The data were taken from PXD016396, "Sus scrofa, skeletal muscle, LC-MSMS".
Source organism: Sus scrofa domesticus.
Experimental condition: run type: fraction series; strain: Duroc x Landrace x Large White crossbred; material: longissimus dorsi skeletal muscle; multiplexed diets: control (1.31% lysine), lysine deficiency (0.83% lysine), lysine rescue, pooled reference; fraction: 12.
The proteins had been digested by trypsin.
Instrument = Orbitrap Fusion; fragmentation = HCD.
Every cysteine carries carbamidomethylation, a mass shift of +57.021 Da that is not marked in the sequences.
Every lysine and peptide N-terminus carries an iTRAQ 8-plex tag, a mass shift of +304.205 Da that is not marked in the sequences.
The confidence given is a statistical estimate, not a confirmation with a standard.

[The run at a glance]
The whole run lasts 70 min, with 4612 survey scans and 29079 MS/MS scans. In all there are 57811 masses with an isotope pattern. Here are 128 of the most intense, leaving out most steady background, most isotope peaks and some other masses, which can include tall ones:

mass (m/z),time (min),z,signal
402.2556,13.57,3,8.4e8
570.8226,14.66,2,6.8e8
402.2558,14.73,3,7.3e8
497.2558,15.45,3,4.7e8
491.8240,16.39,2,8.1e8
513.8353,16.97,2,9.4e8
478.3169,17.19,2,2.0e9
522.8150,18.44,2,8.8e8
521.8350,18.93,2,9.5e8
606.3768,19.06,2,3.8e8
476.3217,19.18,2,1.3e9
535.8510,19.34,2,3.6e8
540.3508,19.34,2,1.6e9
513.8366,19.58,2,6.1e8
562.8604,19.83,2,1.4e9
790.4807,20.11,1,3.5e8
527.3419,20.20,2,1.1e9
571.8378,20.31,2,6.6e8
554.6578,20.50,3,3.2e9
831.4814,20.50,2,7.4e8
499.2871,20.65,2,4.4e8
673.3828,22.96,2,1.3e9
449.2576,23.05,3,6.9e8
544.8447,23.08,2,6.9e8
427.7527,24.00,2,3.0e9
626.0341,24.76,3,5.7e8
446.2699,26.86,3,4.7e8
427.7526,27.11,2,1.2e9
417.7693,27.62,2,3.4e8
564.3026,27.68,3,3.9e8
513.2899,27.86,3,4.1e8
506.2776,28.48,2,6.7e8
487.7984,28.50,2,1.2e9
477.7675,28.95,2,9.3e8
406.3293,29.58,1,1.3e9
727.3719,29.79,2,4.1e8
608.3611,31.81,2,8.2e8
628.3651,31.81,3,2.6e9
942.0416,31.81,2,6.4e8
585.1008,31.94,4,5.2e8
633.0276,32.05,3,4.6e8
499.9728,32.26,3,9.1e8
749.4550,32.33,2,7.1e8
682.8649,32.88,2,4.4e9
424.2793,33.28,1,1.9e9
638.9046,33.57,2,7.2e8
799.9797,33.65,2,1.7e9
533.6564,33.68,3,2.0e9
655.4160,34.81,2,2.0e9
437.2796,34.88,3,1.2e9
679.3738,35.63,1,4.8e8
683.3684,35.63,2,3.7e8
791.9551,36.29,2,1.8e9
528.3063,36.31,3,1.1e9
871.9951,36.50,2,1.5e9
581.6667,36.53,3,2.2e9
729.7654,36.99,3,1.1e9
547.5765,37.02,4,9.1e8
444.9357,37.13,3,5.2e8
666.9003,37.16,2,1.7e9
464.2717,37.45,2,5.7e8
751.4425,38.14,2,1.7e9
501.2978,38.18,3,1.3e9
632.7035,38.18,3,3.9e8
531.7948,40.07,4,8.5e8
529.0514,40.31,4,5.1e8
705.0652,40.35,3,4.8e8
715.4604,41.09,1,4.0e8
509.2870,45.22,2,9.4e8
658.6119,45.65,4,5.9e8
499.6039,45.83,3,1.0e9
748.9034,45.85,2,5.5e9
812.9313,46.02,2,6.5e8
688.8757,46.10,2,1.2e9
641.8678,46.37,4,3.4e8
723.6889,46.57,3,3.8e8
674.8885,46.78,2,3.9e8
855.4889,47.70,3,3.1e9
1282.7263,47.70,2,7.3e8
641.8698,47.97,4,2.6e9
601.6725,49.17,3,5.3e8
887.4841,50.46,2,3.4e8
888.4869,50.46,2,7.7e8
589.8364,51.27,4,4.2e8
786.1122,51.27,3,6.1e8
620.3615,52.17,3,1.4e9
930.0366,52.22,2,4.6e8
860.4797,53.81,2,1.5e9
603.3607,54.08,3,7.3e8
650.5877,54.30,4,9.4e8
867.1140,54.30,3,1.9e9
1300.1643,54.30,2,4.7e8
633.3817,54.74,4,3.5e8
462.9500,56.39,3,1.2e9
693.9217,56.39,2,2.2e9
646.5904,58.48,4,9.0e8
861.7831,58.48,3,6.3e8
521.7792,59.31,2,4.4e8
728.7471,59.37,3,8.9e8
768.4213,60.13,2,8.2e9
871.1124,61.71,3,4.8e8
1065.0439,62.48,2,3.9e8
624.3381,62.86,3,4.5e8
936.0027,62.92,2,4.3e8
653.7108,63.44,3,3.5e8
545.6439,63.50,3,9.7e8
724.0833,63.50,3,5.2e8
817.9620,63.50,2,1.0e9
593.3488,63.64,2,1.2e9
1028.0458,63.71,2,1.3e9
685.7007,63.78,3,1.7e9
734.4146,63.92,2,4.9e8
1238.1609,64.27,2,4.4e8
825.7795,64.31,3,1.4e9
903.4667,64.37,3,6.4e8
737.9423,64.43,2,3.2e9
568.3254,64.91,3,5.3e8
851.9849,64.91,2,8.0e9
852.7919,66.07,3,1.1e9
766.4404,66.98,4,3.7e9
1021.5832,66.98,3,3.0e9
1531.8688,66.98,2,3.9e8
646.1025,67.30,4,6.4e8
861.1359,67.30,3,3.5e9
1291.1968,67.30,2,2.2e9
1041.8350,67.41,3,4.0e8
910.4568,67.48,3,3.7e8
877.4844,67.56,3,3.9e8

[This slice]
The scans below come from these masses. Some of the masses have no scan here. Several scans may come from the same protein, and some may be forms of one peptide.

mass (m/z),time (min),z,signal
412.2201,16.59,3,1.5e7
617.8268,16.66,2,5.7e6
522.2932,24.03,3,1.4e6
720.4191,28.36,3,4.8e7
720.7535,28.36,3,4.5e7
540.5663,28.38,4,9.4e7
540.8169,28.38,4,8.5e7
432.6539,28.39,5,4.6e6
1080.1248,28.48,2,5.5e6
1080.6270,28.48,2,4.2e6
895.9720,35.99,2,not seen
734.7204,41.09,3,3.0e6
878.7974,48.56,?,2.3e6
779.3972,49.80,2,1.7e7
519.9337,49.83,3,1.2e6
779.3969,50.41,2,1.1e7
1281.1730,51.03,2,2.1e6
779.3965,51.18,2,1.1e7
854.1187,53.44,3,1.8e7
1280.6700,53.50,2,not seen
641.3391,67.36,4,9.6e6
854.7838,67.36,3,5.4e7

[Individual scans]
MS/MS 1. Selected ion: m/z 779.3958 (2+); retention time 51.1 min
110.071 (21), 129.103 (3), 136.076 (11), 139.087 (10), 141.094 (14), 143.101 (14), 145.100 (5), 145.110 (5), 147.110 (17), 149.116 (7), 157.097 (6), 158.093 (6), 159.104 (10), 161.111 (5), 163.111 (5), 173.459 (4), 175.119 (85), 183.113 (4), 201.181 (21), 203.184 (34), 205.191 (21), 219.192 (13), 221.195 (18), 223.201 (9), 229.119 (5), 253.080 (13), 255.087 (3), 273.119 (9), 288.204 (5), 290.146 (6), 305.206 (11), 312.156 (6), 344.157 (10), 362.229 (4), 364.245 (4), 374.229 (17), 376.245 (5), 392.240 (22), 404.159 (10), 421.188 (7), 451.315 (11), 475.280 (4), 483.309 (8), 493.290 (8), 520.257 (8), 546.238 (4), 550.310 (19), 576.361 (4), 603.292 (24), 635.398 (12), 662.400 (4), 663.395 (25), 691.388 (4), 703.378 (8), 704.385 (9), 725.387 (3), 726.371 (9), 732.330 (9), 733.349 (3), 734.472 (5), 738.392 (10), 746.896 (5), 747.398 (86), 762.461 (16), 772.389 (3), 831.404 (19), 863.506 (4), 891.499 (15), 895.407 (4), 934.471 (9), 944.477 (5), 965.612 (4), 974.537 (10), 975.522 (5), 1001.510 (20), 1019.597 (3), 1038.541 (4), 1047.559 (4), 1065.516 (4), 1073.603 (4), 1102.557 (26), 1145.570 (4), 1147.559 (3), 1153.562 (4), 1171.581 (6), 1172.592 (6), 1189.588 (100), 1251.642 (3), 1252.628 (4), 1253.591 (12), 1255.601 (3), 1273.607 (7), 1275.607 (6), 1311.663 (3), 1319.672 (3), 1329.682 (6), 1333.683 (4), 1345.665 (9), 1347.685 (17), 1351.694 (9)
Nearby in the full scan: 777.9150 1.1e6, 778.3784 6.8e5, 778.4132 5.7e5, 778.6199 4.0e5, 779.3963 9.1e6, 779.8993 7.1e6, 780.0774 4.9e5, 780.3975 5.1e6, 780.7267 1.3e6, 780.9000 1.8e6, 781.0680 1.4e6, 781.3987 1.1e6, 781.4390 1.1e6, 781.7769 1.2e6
Putative peptide: STGIVEM[+15.9949]VMDR
Confidence in the match: confident
Alternative assignments: none in contention
From: Myomesin 2 (MYOM2, A0A8D1E6J6)
Assigned peaks: 158.093 y1-NH3; 175.119 y1; 273.119 y2-NH3; 290.146 y2; 364.245 a1; 392.240 b1; 404.159 y3-NH3; 421.188 y3; 475.280 b2-H2O; 493.290 b2; 520.257 y4; 550.310 b3; 603.292 y5-CH4SO; 635.398 a4; 663.395 b4; 732.330 y6-CH4SO; 734.472 a5; 747.398 parent-CH4SO(2+); 762.461 b5; 831.404 y7-CH4SO; 863.506 a6; 891.499 b6; 895.407 y7; 944.477 y8-CH4SO; 974.537 b7-CH4SO; 1001.510 y9-CH4SO; 1038.541 b7; 1065.516 y9; 1102.557 y10-CH4SO; 1319.672 b10-CH4SO

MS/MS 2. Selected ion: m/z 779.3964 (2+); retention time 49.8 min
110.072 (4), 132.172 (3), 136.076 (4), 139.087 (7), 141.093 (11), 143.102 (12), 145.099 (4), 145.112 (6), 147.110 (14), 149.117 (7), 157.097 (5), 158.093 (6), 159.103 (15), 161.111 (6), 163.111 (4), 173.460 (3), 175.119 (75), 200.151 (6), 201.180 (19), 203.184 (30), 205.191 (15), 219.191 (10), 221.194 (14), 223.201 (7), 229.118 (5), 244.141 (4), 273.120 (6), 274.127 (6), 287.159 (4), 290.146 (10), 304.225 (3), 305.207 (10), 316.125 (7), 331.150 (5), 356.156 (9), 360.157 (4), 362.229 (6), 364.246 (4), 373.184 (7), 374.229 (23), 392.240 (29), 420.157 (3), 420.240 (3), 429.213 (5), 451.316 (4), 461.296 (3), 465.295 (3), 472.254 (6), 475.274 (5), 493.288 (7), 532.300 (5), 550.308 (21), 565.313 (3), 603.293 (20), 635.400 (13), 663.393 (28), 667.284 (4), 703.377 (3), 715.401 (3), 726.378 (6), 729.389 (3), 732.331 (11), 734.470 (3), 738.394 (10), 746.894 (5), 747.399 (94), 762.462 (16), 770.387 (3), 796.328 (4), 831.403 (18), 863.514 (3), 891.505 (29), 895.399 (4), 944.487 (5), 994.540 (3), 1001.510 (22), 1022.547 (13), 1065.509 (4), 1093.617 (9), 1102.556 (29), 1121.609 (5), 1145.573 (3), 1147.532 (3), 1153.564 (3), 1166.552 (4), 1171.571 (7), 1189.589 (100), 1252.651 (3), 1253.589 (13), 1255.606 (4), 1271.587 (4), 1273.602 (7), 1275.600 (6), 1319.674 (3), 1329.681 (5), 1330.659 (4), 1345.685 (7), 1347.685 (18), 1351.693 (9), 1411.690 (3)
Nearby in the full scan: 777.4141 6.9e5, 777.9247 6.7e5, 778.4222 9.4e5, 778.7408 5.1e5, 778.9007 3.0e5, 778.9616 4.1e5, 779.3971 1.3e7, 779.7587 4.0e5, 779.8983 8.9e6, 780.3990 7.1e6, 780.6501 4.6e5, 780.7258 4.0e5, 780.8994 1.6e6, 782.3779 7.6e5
The same precursor as scan 1. A modification may sit on another residue here, which would move the fragments between the two sites. Recurring here: scan 1's b3, b4, b5, b6, y1, y2, y7 and y9.
Putative peptide: STGIVEMVM[+15.9949]DR
Confidence in the match: confident
Alternative assignments: none in contention
From: Myomesin 2 (MYOM2, A0A8D1E6J6)
Assigned peaks: 158.093 y1-NH3; 175.119 y1; 273.120 y2-NH3; 290.146 y2; 360.157 internal VEM; 364.246 a1; 373.184 y3-CH4SO; 392.240 b1; 420.157 y3-NH3; 465.295 a2; 475.274 b2-H2O; 493.288 b2; 532.300 b3-H2O; 550.308 b3; 603.293 y5-CH4SO; 635.400 a4; 663.393 b4; 667.284 y5; 732.331 y6-CH4SO; 734.470 a5; 747.399 parent-CH4SO(2+); 762.462 b5; 770.387 parent-H2O(2+); 796.328 y6; 831.403 y7-CH4SO; 863.514 a6; 891.505 b6; 895.399 y7; 944.487 y8-CH4SO; 1001.510 y9-CH4SO; 1022.547 b7; 1065.509 y9; 1093.617 a8; 1102.556 y10-CH4SO; 1121.609 b8; 1166.552 y10; 1319.674 b10-CH4SO

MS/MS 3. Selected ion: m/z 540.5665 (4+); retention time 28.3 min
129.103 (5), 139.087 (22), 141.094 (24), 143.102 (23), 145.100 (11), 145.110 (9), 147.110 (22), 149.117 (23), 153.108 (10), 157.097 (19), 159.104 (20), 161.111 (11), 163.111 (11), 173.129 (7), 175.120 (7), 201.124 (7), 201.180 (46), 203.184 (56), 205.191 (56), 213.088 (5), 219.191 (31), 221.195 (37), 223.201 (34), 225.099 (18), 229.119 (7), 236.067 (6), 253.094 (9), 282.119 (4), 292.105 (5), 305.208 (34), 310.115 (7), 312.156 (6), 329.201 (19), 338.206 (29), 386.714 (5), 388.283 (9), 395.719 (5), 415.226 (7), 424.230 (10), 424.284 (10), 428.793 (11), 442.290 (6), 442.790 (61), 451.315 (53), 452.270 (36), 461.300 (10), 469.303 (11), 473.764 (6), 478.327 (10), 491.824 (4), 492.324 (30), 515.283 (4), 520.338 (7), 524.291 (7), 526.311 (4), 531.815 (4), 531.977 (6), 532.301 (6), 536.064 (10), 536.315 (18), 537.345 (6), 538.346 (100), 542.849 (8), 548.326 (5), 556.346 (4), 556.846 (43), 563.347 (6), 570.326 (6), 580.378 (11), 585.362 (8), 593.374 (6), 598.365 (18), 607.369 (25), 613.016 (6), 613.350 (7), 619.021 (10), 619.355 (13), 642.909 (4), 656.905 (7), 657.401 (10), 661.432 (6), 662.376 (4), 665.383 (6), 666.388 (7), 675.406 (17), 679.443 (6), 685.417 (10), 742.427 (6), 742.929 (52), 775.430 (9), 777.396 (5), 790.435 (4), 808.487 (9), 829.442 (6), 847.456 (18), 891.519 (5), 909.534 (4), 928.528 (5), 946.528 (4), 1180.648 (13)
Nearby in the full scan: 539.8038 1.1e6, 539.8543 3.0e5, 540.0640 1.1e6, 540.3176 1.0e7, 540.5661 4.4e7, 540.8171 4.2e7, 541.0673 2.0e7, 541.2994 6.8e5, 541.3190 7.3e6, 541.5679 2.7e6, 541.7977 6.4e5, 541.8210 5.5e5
Putative peptide: FKVETVGDHSK
Confidence in the match: confident
Alternative assignments: none in contention
From: Myomesin 2 (MYOM2, A0A8D1E6J6)
Assigned peaks: 129.103 internal VG-CO; 157.097 internal VG; 173.129 internal TV-CO; 201.124 internal TV; 225.099 internal HS; 229.119 internal VE; 253.094 internal DH; 310.115 internal GDH; 329.201 y3-H2O(2+); 338.206 y3(2+); 386.714 y4-H2O(2+); 395.719 y4(2+); 415.226 y5-H2O(2+); 424.230 y5(2+); 424.284 a1; 442.790 b2(2+); 451.315 y1; 473.764 y6(2+); 492.324 b3(2+); 515.283 y7-H2O(2+); 520.338 y2-H2O; 524.291 y7(2+); 536.064 parent-H2O(4+); 536.315 parent-NH3(4+); 538.346 y2; 548.326 b4-NH3(2+); 556.846 b4(2+); 570.326 b10(3+); 598.365 b5-H2O(2+); 607.369 b5(2+); 656.905 b6(2+); 657.401 y3-H2O; 675.406 y3; 685.417 b7(2+); 742.929 b8(2+); 790.435 y4; 829.442 y5-H2O; 847.456 y5; 946.528 y6

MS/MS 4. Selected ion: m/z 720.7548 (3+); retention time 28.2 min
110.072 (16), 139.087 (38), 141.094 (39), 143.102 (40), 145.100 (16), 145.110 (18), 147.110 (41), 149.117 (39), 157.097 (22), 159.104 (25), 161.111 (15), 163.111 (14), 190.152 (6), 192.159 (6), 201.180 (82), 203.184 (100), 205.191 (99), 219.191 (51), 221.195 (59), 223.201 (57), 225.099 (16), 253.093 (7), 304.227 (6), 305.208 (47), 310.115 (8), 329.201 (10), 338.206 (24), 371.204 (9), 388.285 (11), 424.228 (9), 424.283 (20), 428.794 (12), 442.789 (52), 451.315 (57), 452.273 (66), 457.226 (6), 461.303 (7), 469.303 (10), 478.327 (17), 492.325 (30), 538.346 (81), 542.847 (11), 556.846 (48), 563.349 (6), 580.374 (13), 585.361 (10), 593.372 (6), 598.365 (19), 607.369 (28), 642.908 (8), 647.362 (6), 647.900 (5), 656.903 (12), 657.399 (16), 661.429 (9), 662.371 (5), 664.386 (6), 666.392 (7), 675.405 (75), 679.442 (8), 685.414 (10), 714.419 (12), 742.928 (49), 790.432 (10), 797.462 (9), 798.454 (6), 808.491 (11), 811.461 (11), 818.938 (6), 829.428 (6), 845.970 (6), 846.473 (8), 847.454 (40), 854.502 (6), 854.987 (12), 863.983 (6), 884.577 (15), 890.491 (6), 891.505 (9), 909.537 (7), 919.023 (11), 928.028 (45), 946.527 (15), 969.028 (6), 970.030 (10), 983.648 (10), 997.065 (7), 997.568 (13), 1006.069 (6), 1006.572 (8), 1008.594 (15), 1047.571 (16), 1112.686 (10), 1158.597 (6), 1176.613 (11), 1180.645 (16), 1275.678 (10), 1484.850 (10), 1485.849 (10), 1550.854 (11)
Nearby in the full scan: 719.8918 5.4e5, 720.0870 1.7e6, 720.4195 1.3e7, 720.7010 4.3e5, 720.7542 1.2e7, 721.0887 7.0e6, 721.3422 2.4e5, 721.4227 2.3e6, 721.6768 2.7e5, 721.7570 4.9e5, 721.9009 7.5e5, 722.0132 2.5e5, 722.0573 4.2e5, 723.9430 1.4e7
Putative peptide: FKVETVGDHSK selected as M+1
Confidence in the match: confident
Alternative assignments: none in contention
From: Myomesin 2 (MYOM2, A0A8D1E6J6)
Assigned peaks: 110.072 imm. H; 157.097 internal VG; 225.099 internal HS; 253.093 internal DH; 310.115 internal GDH; 329.201 y3-H2O(2+); 338.206 y3(2+); 424.228 y5(2+); 424.283 a1; 442.789 b2(2+); 451.315 y1; 452.273 b1; 492.325 b3(2+); 538.346 y2; 556.846 b4(2+); 598.365 b5-H2O(2+); 607.369 b5(2+); 647.900 b6-H2O(2+); 656.903 b6(2+); 657.399 y3-H2O; 675.405 y3; 685.414 b7(2+); 714.419 parent-H2O(3+); 742.928 b8(2+); 790.432 y4; 811.461 b9(2+); 845.970 b10-H2O(2+); 846.473 b10-H2O(2+) isotope; 847.454 y5; 854.502 y10(2+); 884.577 b2; 946.527 y6; 983.648 b3; 1047.571 y7; 1112.686 b4; 1158.597 y8-H2O; 1176.613 y8; 1275.678 y9; 1484.850 b8; 1485.849 b8 isotope

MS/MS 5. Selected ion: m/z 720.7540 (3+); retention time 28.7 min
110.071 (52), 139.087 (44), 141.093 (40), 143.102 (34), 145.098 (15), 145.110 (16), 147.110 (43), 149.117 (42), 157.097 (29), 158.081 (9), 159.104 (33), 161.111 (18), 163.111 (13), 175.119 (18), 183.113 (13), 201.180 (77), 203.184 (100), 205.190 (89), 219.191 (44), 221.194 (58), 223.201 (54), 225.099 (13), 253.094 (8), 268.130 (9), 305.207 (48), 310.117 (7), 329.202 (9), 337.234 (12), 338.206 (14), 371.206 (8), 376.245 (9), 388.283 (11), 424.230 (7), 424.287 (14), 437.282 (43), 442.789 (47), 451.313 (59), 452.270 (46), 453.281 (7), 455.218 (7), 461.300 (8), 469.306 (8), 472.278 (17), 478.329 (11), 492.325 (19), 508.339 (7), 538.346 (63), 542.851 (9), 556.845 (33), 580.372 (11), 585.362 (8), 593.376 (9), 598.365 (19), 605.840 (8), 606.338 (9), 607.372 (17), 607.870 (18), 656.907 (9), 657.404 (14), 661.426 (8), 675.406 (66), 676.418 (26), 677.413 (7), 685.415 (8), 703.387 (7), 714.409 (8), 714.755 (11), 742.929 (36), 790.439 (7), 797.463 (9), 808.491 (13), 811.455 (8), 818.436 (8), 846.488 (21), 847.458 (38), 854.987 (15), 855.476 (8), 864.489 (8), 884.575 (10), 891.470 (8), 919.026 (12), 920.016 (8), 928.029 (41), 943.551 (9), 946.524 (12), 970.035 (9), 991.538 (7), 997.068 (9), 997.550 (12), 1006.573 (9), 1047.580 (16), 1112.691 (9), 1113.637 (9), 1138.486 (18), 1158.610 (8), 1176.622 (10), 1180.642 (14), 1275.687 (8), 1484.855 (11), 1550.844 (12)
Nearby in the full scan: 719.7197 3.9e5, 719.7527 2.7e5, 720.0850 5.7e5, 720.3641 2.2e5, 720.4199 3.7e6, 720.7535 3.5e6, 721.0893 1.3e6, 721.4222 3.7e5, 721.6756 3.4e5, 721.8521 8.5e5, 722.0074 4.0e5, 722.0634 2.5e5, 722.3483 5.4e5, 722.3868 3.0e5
Putative peptide: FKVETVGDHSK selected as M+1
Confidence in the match: confident
Alternative assignments: none in contention
From: Myomesin 2 (MYOM2, A0A8D1E6J6)
Assigned peaks: 110.071 imm. H; 329.202 y3-H2O(2+); 338.206 y3(2+); 424.230 y5(2+); 424.287 a1; 442.789 b2(2+); 451.313 y1; 492.325 b3(2+); 538.346 y2; 556.845 b4(2+); 598.365 b5-H2O(2+); 607.372 b5(2+); 607.870 b5(2+) isotope; 656.907 b6(2+); 657.404 y3-H2O; 675.406 y3; 676.418 b7-H2O(2+); 685.415 b7(2+); 714.409 parent-H2O(3+); 714.755 parent-NH3(3+); 742.929 b8(2+); 790.439 y4; 811.455 b9(2+); 847.458 y5; 854.987 b10(2+); 884.575 b2; 946.524 y6; 1047.580 y7; 1112.691 b4; 1158.610 y8-H2O; 1176.622 y8; 1275.687 y9; 1484.855 b8

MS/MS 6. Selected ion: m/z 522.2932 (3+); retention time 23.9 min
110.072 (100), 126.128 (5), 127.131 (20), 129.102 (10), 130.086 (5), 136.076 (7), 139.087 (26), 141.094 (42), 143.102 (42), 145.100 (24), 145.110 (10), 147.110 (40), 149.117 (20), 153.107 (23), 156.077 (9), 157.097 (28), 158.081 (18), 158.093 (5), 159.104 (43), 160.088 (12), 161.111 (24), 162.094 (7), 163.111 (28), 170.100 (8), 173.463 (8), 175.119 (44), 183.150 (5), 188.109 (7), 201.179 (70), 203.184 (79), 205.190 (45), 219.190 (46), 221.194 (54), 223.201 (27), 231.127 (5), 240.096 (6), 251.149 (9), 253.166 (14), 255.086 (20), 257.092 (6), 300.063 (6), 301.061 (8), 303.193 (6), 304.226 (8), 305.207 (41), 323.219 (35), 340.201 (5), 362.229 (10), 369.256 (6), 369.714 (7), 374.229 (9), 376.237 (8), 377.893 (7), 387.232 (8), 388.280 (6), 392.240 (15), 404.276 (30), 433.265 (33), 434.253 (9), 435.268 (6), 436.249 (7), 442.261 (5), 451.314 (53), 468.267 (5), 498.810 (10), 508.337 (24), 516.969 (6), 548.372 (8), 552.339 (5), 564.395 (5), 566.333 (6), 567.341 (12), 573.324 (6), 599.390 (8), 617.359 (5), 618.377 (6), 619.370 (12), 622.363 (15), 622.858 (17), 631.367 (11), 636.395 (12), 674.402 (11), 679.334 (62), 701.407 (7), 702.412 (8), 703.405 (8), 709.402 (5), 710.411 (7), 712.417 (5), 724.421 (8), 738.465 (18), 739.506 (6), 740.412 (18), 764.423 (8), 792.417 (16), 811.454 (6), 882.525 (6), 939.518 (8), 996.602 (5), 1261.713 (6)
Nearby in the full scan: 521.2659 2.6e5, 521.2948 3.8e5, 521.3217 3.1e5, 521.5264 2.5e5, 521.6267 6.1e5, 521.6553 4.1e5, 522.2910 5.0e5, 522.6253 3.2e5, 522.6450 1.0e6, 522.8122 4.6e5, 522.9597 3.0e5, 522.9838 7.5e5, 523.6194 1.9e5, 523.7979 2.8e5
Putative peptide: VCDLHQGK
Confidence in the match: probable
Alternative assignments: none in contention
From: Myomesin 2 (MYOM2, A0A8D1E6J6)
Assigned peaks: 110.072 imm. H; 387.232 y4(2+); 404.276 b1; 451.314 y1; 508.337 y2; 619.370 y3-NH3; 636.395 y3; 679.334 b3; 764.423 a4; 792.417 b4

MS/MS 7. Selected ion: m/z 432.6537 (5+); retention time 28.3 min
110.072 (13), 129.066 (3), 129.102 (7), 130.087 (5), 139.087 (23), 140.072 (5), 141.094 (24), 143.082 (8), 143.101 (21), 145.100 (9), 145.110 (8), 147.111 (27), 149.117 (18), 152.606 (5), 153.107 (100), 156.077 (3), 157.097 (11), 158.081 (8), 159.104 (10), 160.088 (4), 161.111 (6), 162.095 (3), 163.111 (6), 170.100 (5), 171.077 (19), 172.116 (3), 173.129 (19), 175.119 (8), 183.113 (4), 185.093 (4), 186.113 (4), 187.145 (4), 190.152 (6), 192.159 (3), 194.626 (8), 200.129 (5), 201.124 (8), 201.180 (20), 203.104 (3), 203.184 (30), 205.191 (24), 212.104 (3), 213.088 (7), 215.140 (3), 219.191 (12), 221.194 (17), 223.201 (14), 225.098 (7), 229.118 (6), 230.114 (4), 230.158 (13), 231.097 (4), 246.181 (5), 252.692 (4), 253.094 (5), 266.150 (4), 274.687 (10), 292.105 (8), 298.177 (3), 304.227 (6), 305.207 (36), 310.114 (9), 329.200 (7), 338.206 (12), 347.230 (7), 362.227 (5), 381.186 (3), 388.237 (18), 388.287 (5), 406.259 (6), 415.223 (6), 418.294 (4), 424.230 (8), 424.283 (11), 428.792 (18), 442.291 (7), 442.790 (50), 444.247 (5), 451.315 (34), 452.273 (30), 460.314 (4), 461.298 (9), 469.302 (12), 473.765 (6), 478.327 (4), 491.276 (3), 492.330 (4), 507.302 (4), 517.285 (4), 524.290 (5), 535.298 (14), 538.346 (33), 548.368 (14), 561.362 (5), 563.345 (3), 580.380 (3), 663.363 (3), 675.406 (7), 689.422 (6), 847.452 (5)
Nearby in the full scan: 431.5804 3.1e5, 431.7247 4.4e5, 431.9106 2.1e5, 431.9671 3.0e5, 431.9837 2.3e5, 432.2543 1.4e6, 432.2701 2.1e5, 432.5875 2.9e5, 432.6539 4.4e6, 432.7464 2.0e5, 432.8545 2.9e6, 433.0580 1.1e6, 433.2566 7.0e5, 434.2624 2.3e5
Same neutral mass as scan 3, in a different charge state and at about the same time. The peaks in common include scan 3's y1, y2, y3, y3(2+), y5, y5(2+), y6(2+) and y7(2+).
Putative peptide: FKVETVGDHSK
Confidence in the match: confident
Alternative assignments: none in contention
From: Myomesin 2 (MYOM2, A0A8D1E6J6)
Assigned peaks: 110.072 imm. H; 310.114 internal GDH; 329.200 y3-H2O(2+); 338.206 y3(2+); 415.223 y5-H2O(2+); 424.230 y5(2+); 424.283 a1; 442.790 b2(2+); 451.315 y1; 452.273 b1; 473.765 y6(2+); 492.330 b3(2+); 524.290 y7(2+); 538.346 y2; 675.406 y3; 847.452 y5

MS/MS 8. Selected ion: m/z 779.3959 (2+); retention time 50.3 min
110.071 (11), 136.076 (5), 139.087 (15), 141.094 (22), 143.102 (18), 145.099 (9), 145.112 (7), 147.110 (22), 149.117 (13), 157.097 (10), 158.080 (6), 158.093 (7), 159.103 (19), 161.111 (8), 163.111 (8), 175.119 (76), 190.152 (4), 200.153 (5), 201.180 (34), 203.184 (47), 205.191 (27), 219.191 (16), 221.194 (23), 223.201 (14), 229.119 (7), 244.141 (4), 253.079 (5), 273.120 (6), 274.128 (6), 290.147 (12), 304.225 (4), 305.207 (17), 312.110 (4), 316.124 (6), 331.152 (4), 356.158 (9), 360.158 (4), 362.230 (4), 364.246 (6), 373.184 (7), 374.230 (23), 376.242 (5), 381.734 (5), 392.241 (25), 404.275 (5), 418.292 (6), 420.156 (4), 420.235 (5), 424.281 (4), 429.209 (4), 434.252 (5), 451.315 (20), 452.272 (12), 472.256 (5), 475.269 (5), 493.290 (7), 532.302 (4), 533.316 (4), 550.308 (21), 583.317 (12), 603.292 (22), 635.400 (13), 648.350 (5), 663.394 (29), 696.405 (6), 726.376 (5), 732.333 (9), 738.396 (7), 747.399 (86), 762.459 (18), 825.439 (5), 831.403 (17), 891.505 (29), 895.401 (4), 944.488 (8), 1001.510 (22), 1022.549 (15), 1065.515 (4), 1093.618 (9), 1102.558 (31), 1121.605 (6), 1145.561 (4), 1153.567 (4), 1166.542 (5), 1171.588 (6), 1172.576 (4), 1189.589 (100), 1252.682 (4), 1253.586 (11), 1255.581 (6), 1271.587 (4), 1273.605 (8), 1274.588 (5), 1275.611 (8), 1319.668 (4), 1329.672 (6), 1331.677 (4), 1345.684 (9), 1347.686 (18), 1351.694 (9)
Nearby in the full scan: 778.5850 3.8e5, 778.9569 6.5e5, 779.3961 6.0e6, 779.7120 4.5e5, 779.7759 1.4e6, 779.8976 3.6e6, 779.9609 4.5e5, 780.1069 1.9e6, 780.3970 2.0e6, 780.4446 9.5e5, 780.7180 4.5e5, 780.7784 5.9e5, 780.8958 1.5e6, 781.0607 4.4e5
The same precursor as scan 1. A modification may sit on another residue here, which would move the fragments between the two sites. Recurring here: that scan's b3, b4, b5, b6, y1, y2, y7 and y9.
Putative peptide: STGIVEMVM[+15.9949]DR
Confidence in the match: confident
Alternative assignments: none in contention
From: Myomesin 2 (MYOM2, A0A8D1E6J6)
Assigned peaks: 158.093 y1-NH3; 175.119 y1; 273.120 y2-NH3; 290.147 y2; 360.158 internal VEM; 364.246 a1; 373.184 y3-CH4SO; 392.241 b1; 420.156 y3-NH3; 493.290 b2; 532.302 b3-H2O; 550.308 b3; 603.292 y5-CH4SO; 635.400 a4; 663.394 b4; 732.333 y6-CH4SO; 747.399 parent-CH4SO(2+); 762.459 b5; 831.403 y7-CH4SO; 891.505 b6; 895.401 y7; 944.488 y8-CH4SO; 1001.510 y9-CH4SO; 1022.549 b7; 1065.515 y9; 1093.618 a8; 1102.558 y10-CH4SO; 1121.605 b8; 1166.542 y10; 1319.668 b10-CH4SO

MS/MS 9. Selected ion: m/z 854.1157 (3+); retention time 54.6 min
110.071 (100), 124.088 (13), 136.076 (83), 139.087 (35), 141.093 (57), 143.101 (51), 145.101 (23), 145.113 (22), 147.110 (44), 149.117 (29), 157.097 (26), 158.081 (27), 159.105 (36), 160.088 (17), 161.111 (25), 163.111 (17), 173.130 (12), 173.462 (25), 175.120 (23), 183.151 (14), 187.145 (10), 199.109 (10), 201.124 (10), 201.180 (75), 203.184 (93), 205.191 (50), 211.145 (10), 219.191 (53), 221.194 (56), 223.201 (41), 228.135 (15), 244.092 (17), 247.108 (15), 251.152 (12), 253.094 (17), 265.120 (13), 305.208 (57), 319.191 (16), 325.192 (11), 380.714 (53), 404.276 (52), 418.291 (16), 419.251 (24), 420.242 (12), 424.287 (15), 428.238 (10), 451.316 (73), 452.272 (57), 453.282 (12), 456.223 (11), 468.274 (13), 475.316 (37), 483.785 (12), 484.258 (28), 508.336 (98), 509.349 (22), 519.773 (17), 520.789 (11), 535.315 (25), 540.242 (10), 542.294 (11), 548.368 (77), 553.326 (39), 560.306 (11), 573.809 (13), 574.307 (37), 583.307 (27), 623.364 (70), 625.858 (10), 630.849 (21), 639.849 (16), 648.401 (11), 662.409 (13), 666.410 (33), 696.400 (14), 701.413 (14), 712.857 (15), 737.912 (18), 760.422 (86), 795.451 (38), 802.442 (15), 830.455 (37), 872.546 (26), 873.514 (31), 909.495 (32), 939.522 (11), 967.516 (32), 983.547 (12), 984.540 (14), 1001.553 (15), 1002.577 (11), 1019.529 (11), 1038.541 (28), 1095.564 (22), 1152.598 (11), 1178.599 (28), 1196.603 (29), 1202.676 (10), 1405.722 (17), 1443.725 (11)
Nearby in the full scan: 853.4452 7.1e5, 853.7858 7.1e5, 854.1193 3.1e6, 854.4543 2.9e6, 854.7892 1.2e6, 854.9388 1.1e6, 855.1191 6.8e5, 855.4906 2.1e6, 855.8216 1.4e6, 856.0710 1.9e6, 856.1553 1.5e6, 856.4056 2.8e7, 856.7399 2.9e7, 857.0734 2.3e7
Putative peptide: FTIENEGTYTVQIHDGK
Confidence in the match: confident
Alternative assignments: none in contention
From: Myomesin 2 (MYOM2, A0A8D1E6J6)
Assigned peaks: 110.071 imm. H; 136.076 imm. Y; 380.714 y4(2+); 424.287 a1; 451.316 y1; 508.336 y2; 535.315 b2-H2O; 553.326 b2; 623.364 y3; 648.401 b3-H2O; 666.410 b3; 760.422 y4; 795.451 b4; 873.514 y5; 909.495 b5; 983.547 y6-H2O; 984.540 y6-NH3; 1038.541 b6; 1095.564 b7; 1178.599 b8-H2O; 1196.603 b8

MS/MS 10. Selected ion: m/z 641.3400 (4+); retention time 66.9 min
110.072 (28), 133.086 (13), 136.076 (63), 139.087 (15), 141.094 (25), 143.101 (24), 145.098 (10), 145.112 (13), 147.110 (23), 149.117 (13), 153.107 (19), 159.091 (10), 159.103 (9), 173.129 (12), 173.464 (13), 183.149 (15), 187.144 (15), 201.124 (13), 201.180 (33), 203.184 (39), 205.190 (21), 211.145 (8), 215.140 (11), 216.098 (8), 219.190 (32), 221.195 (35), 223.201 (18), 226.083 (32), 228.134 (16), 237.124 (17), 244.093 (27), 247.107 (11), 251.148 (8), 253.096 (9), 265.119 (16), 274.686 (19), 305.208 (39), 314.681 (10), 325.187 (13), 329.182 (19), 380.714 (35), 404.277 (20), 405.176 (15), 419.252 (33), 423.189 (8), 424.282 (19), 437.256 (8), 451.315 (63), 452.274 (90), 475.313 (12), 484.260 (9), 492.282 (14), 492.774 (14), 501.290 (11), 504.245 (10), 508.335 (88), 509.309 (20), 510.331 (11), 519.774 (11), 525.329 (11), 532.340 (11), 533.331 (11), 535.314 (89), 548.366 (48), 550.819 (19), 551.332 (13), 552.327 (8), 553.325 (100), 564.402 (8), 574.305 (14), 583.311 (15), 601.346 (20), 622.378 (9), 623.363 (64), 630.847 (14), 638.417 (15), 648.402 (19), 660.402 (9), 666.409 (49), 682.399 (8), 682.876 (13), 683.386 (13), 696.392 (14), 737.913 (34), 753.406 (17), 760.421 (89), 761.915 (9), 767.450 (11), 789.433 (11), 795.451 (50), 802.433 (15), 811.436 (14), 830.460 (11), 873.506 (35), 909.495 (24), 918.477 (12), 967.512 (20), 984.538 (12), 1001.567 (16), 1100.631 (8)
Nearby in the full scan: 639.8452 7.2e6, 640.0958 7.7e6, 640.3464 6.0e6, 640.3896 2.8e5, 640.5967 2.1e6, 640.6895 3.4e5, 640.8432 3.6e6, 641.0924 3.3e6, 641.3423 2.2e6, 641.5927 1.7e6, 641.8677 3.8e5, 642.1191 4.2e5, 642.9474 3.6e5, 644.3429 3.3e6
Putative peptide: FTIENEGTYTVQIHDGK selected as M+2
Confidence in the match: confident
Alternative assignments: none in contention
From: Myomesin 2 (MYOM2, A0A8D1E6J6)
Assigned peaks: 110.072 imm. H; 136.076 imm. Y; 173.129 internal TV-CO; 187.144 internal TI-CO; 201.124 internal TV; 215.140 internal TI; 216.098 internal EN-CO; 226.083 internal EN-H2O; 228.134 internal VQ; 237.124 internal TY-CO; 244.093 internal EN; 247.107 internal TY-H2O; 251.148 internal IH; 265.119 internal TY; 329.182 internal TVQ; 380.714 y4(2+); 424.282 a1; 437.256 y5(2+); 451.315 y1; 452.274 b1; 492.282 y6-H2O(2+); 492.774 y6-NH3(2+); 501.290 y6(2+); 508.335 y2; 525.329 a2; 535.314 b2-H2O; 550.819 y7(2+); 553.325 b2; 601.346 y8(2+); 623.363 y3; 638.417 a3; 648.402 b3-H2O; 666.409 b3; 682.876 y9(2+); 760.421 y4; 761.915 y11(2+); 795.451 b4; 873.506 y5; 909.495 b5; 984.538 y6-NH3; 1001.567 y6; 1100.631 y7

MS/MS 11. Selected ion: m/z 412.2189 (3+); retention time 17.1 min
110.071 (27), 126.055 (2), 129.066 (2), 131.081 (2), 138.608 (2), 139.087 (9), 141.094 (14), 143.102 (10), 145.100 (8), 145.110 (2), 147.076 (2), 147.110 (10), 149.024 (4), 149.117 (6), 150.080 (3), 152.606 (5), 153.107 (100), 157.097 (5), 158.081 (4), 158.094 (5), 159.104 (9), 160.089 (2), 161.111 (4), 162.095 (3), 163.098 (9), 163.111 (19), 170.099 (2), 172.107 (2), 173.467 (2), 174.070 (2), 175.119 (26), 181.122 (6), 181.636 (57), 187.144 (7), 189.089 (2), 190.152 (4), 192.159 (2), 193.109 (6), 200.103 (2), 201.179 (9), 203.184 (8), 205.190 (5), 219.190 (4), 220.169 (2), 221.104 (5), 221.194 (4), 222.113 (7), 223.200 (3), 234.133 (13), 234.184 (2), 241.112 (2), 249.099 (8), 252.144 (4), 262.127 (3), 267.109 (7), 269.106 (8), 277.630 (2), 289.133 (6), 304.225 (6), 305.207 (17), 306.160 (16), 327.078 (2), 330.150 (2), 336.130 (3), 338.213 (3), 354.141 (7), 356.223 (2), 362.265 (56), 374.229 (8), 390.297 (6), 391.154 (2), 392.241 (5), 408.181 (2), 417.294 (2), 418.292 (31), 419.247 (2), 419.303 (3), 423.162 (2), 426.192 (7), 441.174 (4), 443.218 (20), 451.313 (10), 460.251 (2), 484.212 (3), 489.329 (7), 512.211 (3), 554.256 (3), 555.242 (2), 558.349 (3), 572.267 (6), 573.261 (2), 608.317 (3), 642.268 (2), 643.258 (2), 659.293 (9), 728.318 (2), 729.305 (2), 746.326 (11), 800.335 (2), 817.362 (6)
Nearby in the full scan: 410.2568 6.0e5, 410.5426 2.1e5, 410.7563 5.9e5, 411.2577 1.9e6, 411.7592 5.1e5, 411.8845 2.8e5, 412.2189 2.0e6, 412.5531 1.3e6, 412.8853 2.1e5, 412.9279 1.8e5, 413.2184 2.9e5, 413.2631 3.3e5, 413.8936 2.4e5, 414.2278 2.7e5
Putative peptide: IASSEHMR
Confidence in the match: confident
Alternative assignments: none in contention
From: Myomesin 2 (MYOM2, A0A8D1E6J6)
Assigned peaks: 110.071 imm. H; 158.094 y1-NH3; 175.119 y1; 222.113 y3(2+); 277.630 y4-H2O(2+); 289.133 y2-NH3; 306.160 y2; 330.150 y5(2+); 336.130 internal SEH-H2O; 354.141 internal SEH; 426.192 y3-NH3; 441.174 internal SSEH; 443.218 y3; 489.329 b2; 554.256 y4-H2O; 642.268 y5-NH3; 659.293 y5; 728.318 y6-H2O; 729.305 y6-NH3; 746.326 y6; 800.335 y7-NH3; 817.362 y7

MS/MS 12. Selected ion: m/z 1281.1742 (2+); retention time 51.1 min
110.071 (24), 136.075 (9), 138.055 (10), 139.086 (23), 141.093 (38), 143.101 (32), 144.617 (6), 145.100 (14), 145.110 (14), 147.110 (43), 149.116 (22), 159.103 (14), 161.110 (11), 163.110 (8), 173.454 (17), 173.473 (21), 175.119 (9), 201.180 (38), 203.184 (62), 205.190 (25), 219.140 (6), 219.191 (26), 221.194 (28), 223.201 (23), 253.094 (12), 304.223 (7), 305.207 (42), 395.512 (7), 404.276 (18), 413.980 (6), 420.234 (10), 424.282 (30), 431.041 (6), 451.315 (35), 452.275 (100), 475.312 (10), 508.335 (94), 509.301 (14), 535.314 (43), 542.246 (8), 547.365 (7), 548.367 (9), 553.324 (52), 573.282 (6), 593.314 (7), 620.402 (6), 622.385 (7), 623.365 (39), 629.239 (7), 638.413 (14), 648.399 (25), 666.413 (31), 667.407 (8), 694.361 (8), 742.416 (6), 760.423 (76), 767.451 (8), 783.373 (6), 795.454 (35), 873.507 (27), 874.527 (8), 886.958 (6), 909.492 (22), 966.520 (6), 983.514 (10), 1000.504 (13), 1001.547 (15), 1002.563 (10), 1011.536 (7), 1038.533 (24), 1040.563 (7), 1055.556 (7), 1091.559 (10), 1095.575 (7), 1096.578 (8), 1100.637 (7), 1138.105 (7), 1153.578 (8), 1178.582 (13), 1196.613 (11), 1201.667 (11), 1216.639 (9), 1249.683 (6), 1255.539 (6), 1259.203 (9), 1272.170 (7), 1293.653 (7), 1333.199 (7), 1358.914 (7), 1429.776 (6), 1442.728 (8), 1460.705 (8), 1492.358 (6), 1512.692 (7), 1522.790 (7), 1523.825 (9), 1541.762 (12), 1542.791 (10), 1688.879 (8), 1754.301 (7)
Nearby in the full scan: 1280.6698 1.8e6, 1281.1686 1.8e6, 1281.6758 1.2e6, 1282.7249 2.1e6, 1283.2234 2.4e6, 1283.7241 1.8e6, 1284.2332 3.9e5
Putative peptide: FTIENEGTYTVQIHDGK selected as M+1
Confidence in the match: confident
Alternative assignments: none in contention
From: Myomesin 2 (MYOM2, A0A8D1E6J6)
Assigned peaks: 110.071 imm. H; 136.075 imm. Y; 253.094 internal HD; 424.282 a1; 451.315 y1; 452.275 b1; 508.335 y2; 535.314 b2-H2O; 553.324 b2; 623.365 y3; 638.413 a3; 648.399 b3-H2O; 666.413 b3; 742.416 y4-H2O; 760.423 y4; 767.451 a4; 795.454 b4; 873.507 y5; 909.492 b5; 1001.547 y6; 1038.533 b6; 1095.575 b7; 1096.578 b7 isotope; 1100.637 y7; 1178.582 b8-H2O; 1196.613 b8; 1201.667 y8; 1272.170 parent-NH3(2+); 1442.728 b10-H2O; 1460.705 b10; 1522.790 y11; 1541.762 b11-H2O; 1542.791 b11-NH3

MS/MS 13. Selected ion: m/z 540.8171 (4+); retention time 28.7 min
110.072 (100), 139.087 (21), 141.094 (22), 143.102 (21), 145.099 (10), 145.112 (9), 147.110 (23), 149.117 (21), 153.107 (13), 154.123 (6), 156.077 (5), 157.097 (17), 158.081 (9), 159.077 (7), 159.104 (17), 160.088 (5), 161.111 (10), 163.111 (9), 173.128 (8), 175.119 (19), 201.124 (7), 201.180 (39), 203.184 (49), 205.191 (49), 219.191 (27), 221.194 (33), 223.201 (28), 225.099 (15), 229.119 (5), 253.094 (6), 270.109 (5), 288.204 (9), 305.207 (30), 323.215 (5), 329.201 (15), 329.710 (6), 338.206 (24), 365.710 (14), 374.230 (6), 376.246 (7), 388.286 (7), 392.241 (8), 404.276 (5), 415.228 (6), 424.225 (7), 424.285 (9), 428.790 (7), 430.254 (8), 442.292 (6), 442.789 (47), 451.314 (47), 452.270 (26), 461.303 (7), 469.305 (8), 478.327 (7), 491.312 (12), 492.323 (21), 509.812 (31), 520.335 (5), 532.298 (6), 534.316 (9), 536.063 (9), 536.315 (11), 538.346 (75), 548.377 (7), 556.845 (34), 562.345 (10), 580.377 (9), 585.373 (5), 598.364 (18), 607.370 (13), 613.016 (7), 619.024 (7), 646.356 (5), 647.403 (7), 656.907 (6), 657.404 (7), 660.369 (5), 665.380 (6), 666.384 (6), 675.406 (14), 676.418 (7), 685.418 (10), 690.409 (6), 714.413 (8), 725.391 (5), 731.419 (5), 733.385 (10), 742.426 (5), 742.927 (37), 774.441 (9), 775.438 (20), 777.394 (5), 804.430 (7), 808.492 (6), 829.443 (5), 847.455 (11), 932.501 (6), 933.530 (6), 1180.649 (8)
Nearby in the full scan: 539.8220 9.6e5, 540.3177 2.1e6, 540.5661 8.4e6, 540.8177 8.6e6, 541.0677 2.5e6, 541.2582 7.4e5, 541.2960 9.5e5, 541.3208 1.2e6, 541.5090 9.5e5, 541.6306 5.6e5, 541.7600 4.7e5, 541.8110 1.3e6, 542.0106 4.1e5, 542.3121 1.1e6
Putative peptide: FKVETVGDHSK selected as M+1
Confidence in the match: confident
Alternative assignments: none in contention
From: Myomesin 2 (MYOM2, A0A8D1E6J6)
Assigned peaks: 110.072 imm. H; 329.201 y3-H2O(2+); 338.206 y3(2+); 415.228 y5-H2O(2+); 424.225 y5(2+); 424.285 a1; 442.789 b2(2+); 451.314 y1; 452.270 b1; 492.323 b3(2+); 520.335 y2-H2O; 536.063 parent-H2O(4+); 536.315 parent-NH3(4+); 538.346 y2; 556.845 b4(2+); 598.364 b5-H2O(2+); 607.370 b5(2+); 656.907 b6(2+); 657.404 y3-H2O; 675.406 y3; 676.418 b7-H2O(2+); 685.418 b7(2+); 742.927 b8(2+); 829.443 y5-H2O; 847.455 y5

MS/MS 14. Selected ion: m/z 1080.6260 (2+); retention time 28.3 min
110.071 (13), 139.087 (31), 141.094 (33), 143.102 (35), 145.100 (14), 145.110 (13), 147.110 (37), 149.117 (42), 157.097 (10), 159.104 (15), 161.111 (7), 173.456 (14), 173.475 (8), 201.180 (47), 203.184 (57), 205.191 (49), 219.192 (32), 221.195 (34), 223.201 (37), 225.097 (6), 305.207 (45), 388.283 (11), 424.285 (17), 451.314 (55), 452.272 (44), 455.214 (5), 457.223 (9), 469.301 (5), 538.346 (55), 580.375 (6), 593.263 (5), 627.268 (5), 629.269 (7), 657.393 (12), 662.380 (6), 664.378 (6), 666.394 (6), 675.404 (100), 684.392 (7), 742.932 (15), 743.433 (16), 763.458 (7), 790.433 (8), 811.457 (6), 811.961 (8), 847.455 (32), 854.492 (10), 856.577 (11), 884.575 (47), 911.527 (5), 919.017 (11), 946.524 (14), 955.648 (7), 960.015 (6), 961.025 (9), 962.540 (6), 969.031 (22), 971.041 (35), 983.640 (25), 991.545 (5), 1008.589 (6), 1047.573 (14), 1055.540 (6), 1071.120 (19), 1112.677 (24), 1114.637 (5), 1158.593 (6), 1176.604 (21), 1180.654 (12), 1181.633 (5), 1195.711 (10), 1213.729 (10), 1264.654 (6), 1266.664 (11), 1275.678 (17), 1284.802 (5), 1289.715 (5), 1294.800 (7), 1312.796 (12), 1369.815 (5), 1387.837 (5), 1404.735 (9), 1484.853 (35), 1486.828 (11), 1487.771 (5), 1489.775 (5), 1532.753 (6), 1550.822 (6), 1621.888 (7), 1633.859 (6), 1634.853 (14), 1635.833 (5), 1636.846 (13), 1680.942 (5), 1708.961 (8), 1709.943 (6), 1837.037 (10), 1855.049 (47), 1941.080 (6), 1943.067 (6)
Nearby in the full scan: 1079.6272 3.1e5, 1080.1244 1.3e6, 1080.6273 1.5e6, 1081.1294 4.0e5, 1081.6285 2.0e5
Putative peptide: FKVETVGDHSK selected as M+1
Confidence in the match: confident
Alternative assignments: none in contention
From: Myomesin 2 (MYOM2, A0A8D1E6J6)
Assigned peaks: 110.071 imm. H; 424.285 a1; 451.314 y1; 452.272 b1; 538.346 y2; 657.393 y3-H2O; 675.404 y3; 742.932 b8(2+); 743.433 b8(2+) isotope; 790.433 y4; 811.457 b9(2+); 811.961 b9(2+) isotope; 847.455 y5; 854.492 y10(2+); 856.577 a2; 884.575 b2; 946.524 y6; 955.648 a3; 983.640 b3; 1047.573 y7; 1071.120 parent-H2O(2+); 1112.677 b4; 1158.593 y8-H2O; 1176.604 y8; 1195.711 b5-H2O; 1213.729 b5; 1275.678 y9; 1284.802 a6; 1294.800 b6-H2O; 1312.796 b6; 1369.815 b7; 1484.853 b8; 1621.888 b9; 1680.942 a10; 1708.961 b10

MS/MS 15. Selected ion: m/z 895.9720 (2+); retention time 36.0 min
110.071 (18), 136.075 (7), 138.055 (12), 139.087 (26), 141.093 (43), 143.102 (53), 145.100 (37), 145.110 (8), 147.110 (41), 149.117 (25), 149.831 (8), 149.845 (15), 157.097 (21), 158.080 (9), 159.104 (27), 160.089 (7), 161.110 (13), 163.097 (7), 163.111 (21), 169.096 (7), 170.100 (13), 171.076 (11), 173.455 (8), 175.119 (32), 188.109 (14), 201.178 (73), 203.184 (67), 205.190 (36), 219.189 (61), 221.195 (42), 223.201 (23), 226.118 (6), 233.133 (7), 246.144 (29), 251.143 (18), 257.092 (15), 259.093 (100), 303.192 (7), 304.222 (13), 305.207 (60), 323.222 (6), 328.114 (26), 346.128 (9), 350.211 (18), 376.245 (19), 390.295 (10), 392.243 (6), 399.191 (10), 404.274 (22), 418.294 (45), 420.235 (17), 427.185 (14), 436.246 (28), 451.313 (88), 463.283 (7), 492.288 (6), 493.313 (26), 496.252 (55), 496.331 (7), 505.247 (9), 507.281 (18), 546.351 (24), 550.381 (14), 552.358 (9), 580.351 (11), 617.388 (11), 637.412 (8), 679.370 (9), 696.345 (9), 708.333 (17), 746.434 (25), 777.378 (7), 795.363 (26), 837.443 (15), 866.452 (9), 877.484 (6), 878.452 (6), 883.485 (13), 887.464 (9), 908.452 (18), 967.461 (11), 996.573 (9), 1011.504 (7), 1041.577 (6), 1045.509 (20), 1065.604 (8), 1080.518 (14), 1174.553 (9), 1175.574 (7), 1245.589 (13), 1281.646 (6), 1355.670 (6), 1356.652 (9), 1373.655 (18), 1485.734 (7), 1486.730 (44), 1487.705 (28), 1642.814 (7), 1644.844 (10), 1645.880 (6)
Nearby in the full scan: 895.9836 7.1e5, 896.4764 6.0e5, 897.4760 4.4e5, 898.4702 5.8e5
Putative peptide: LQAEHLSPDASYR
Confidence in the match: confident
Alternative assignments: none in contention
From: Myomesin 2 (MYOM2, A0A8D1E6J6)
Assigned peaks: 110.071 imm. H; 136.075 imm. Y; 175.119 y1; 390.295 a1; 418.294 b1; 496.252 y4; 546.351 b2; 617.388 b3; 708.333 y6; 746.434 b4; 795.363 y7; 883.485 b5; 887.464 parent-NH3(2+); 908.452 y8; 996.573 b6; 1045.509 y9; 1065.604 b7-H2O; 1174.553 y10; 1245.589 y11; 1373.655 y12

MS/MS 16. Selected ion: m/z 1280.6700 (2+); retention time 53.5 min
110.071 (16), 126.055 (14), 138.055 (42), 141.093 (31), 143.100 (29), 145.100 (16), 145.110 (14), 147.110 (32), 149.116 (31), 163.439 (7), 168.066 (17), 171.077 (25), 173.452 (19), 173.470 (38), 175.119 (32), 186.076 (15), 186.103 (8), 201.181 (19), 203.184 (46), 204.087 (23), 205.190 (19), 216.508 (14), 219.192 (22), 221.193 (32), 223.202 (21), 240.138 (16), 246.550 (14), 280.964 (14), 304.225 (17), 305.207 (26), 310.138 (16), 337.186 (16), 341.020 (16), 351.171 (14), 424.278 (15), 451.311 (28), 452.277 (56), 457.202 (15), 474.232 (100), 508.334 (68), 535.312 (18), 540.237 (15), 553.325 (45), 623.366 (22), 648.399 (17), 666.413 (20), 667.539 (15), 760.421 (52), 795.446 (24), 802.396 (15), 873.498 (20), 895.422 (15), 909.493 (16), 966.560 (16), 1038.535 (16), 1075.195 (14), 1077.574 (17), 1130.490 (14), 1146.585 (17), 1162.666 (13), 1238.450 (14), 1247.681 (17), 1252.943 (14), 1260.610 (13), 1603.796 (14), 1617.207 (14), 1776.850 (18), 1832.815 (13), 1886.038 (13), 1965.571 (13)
Same neutral mass as scan 9, at another charge. Recurring here: scan 9's b4, b5, b6, y1, y2, y3, y4 and y5.
Putative peptide: FTIENEGTYTVQIHDGK
Confidence in the match: confident
Alternative assignments: none in contention
From: Myomesin 2 (MYOM2, A0A8D1E6J6)
Assigned peaks: 110.071 imm. H; 424.278 a1; 451.311 y1; 452.277 b1; 508.334 y2; 535.312 b2-H2O; 553.325 b2; 623.366 y3; 648.399 b3-H2O; 666.413 b3; 760.421 y4; 795.446 b4; 873.498 y5; 909.493 b5; 1038.535 b6

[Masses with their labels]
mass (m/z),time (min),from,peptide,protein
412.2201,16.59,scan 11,IASSEHMR,MYOM2
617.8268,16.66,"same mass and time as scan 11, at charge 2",IASSEHMR,MYOM2
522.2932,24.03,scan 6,VCDLHQGK,MYOM2
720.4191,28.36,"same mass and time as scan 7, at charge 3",FKVETVGDHSK,MYOM2
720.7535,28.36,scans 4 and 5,FKVETVGDHSK selected as M+1,MYOM2
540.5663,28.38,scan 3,FKVETVGDHSK,MYOM2
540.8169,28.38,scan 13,FKVETVGDHSK selected as M+1,MYOM2
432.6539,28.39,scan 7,FKVETVGDHSK,MYOM2
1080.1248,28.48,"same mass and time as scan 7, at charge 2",FKVETVGDHSK,MYOM2
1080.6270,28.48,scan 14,FKVETVGDHSK selected as M+1,MYOM2
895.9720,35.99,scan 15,LQAEHLSPDASYR,MYOM2
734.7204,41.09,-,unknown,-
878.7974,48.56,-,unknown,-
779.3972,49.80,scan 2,STGIVEMVM[+15.9949]DR,MYOM2
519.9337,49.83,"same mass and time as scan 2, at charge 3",STGIVEMVM[+15.9949]DR,MYOM2
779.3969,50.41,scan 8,STGIVEMVM[+15.9949]DR,MYOM2
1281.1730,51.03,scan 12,FTIENEGTYTVQIHDGK selected as M+1,MYOM2
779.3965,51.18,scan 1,STGIVEM[+15.9949]VMDR,MYOM2
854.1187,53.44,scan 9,FTIENEGTYTVQIHDGK,MYOM2
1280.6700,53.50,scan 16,FTIENEGTYTVQIHDGK,MYOM2
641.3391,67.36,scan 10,FTIENEGTYTVQIHDGK selected as M+2,MYOM2
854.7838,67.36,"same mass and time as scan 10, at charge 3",FTIENEGTYTVQIHDGK selected as M+2,MYOM2

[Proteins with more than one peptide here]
- Scans 1, 2, 3, 4, 5, 6, 7, 8, 9, 10, 11, 12, 13, 14, 15 and 16: 6 peptides of Myomesin 2 (MYOM2, A0A8D1E6J6). These scans cover residues 896-903, 978-988, 1058-1070, 1091-1118 and 1293-1300 of its 1484 residues.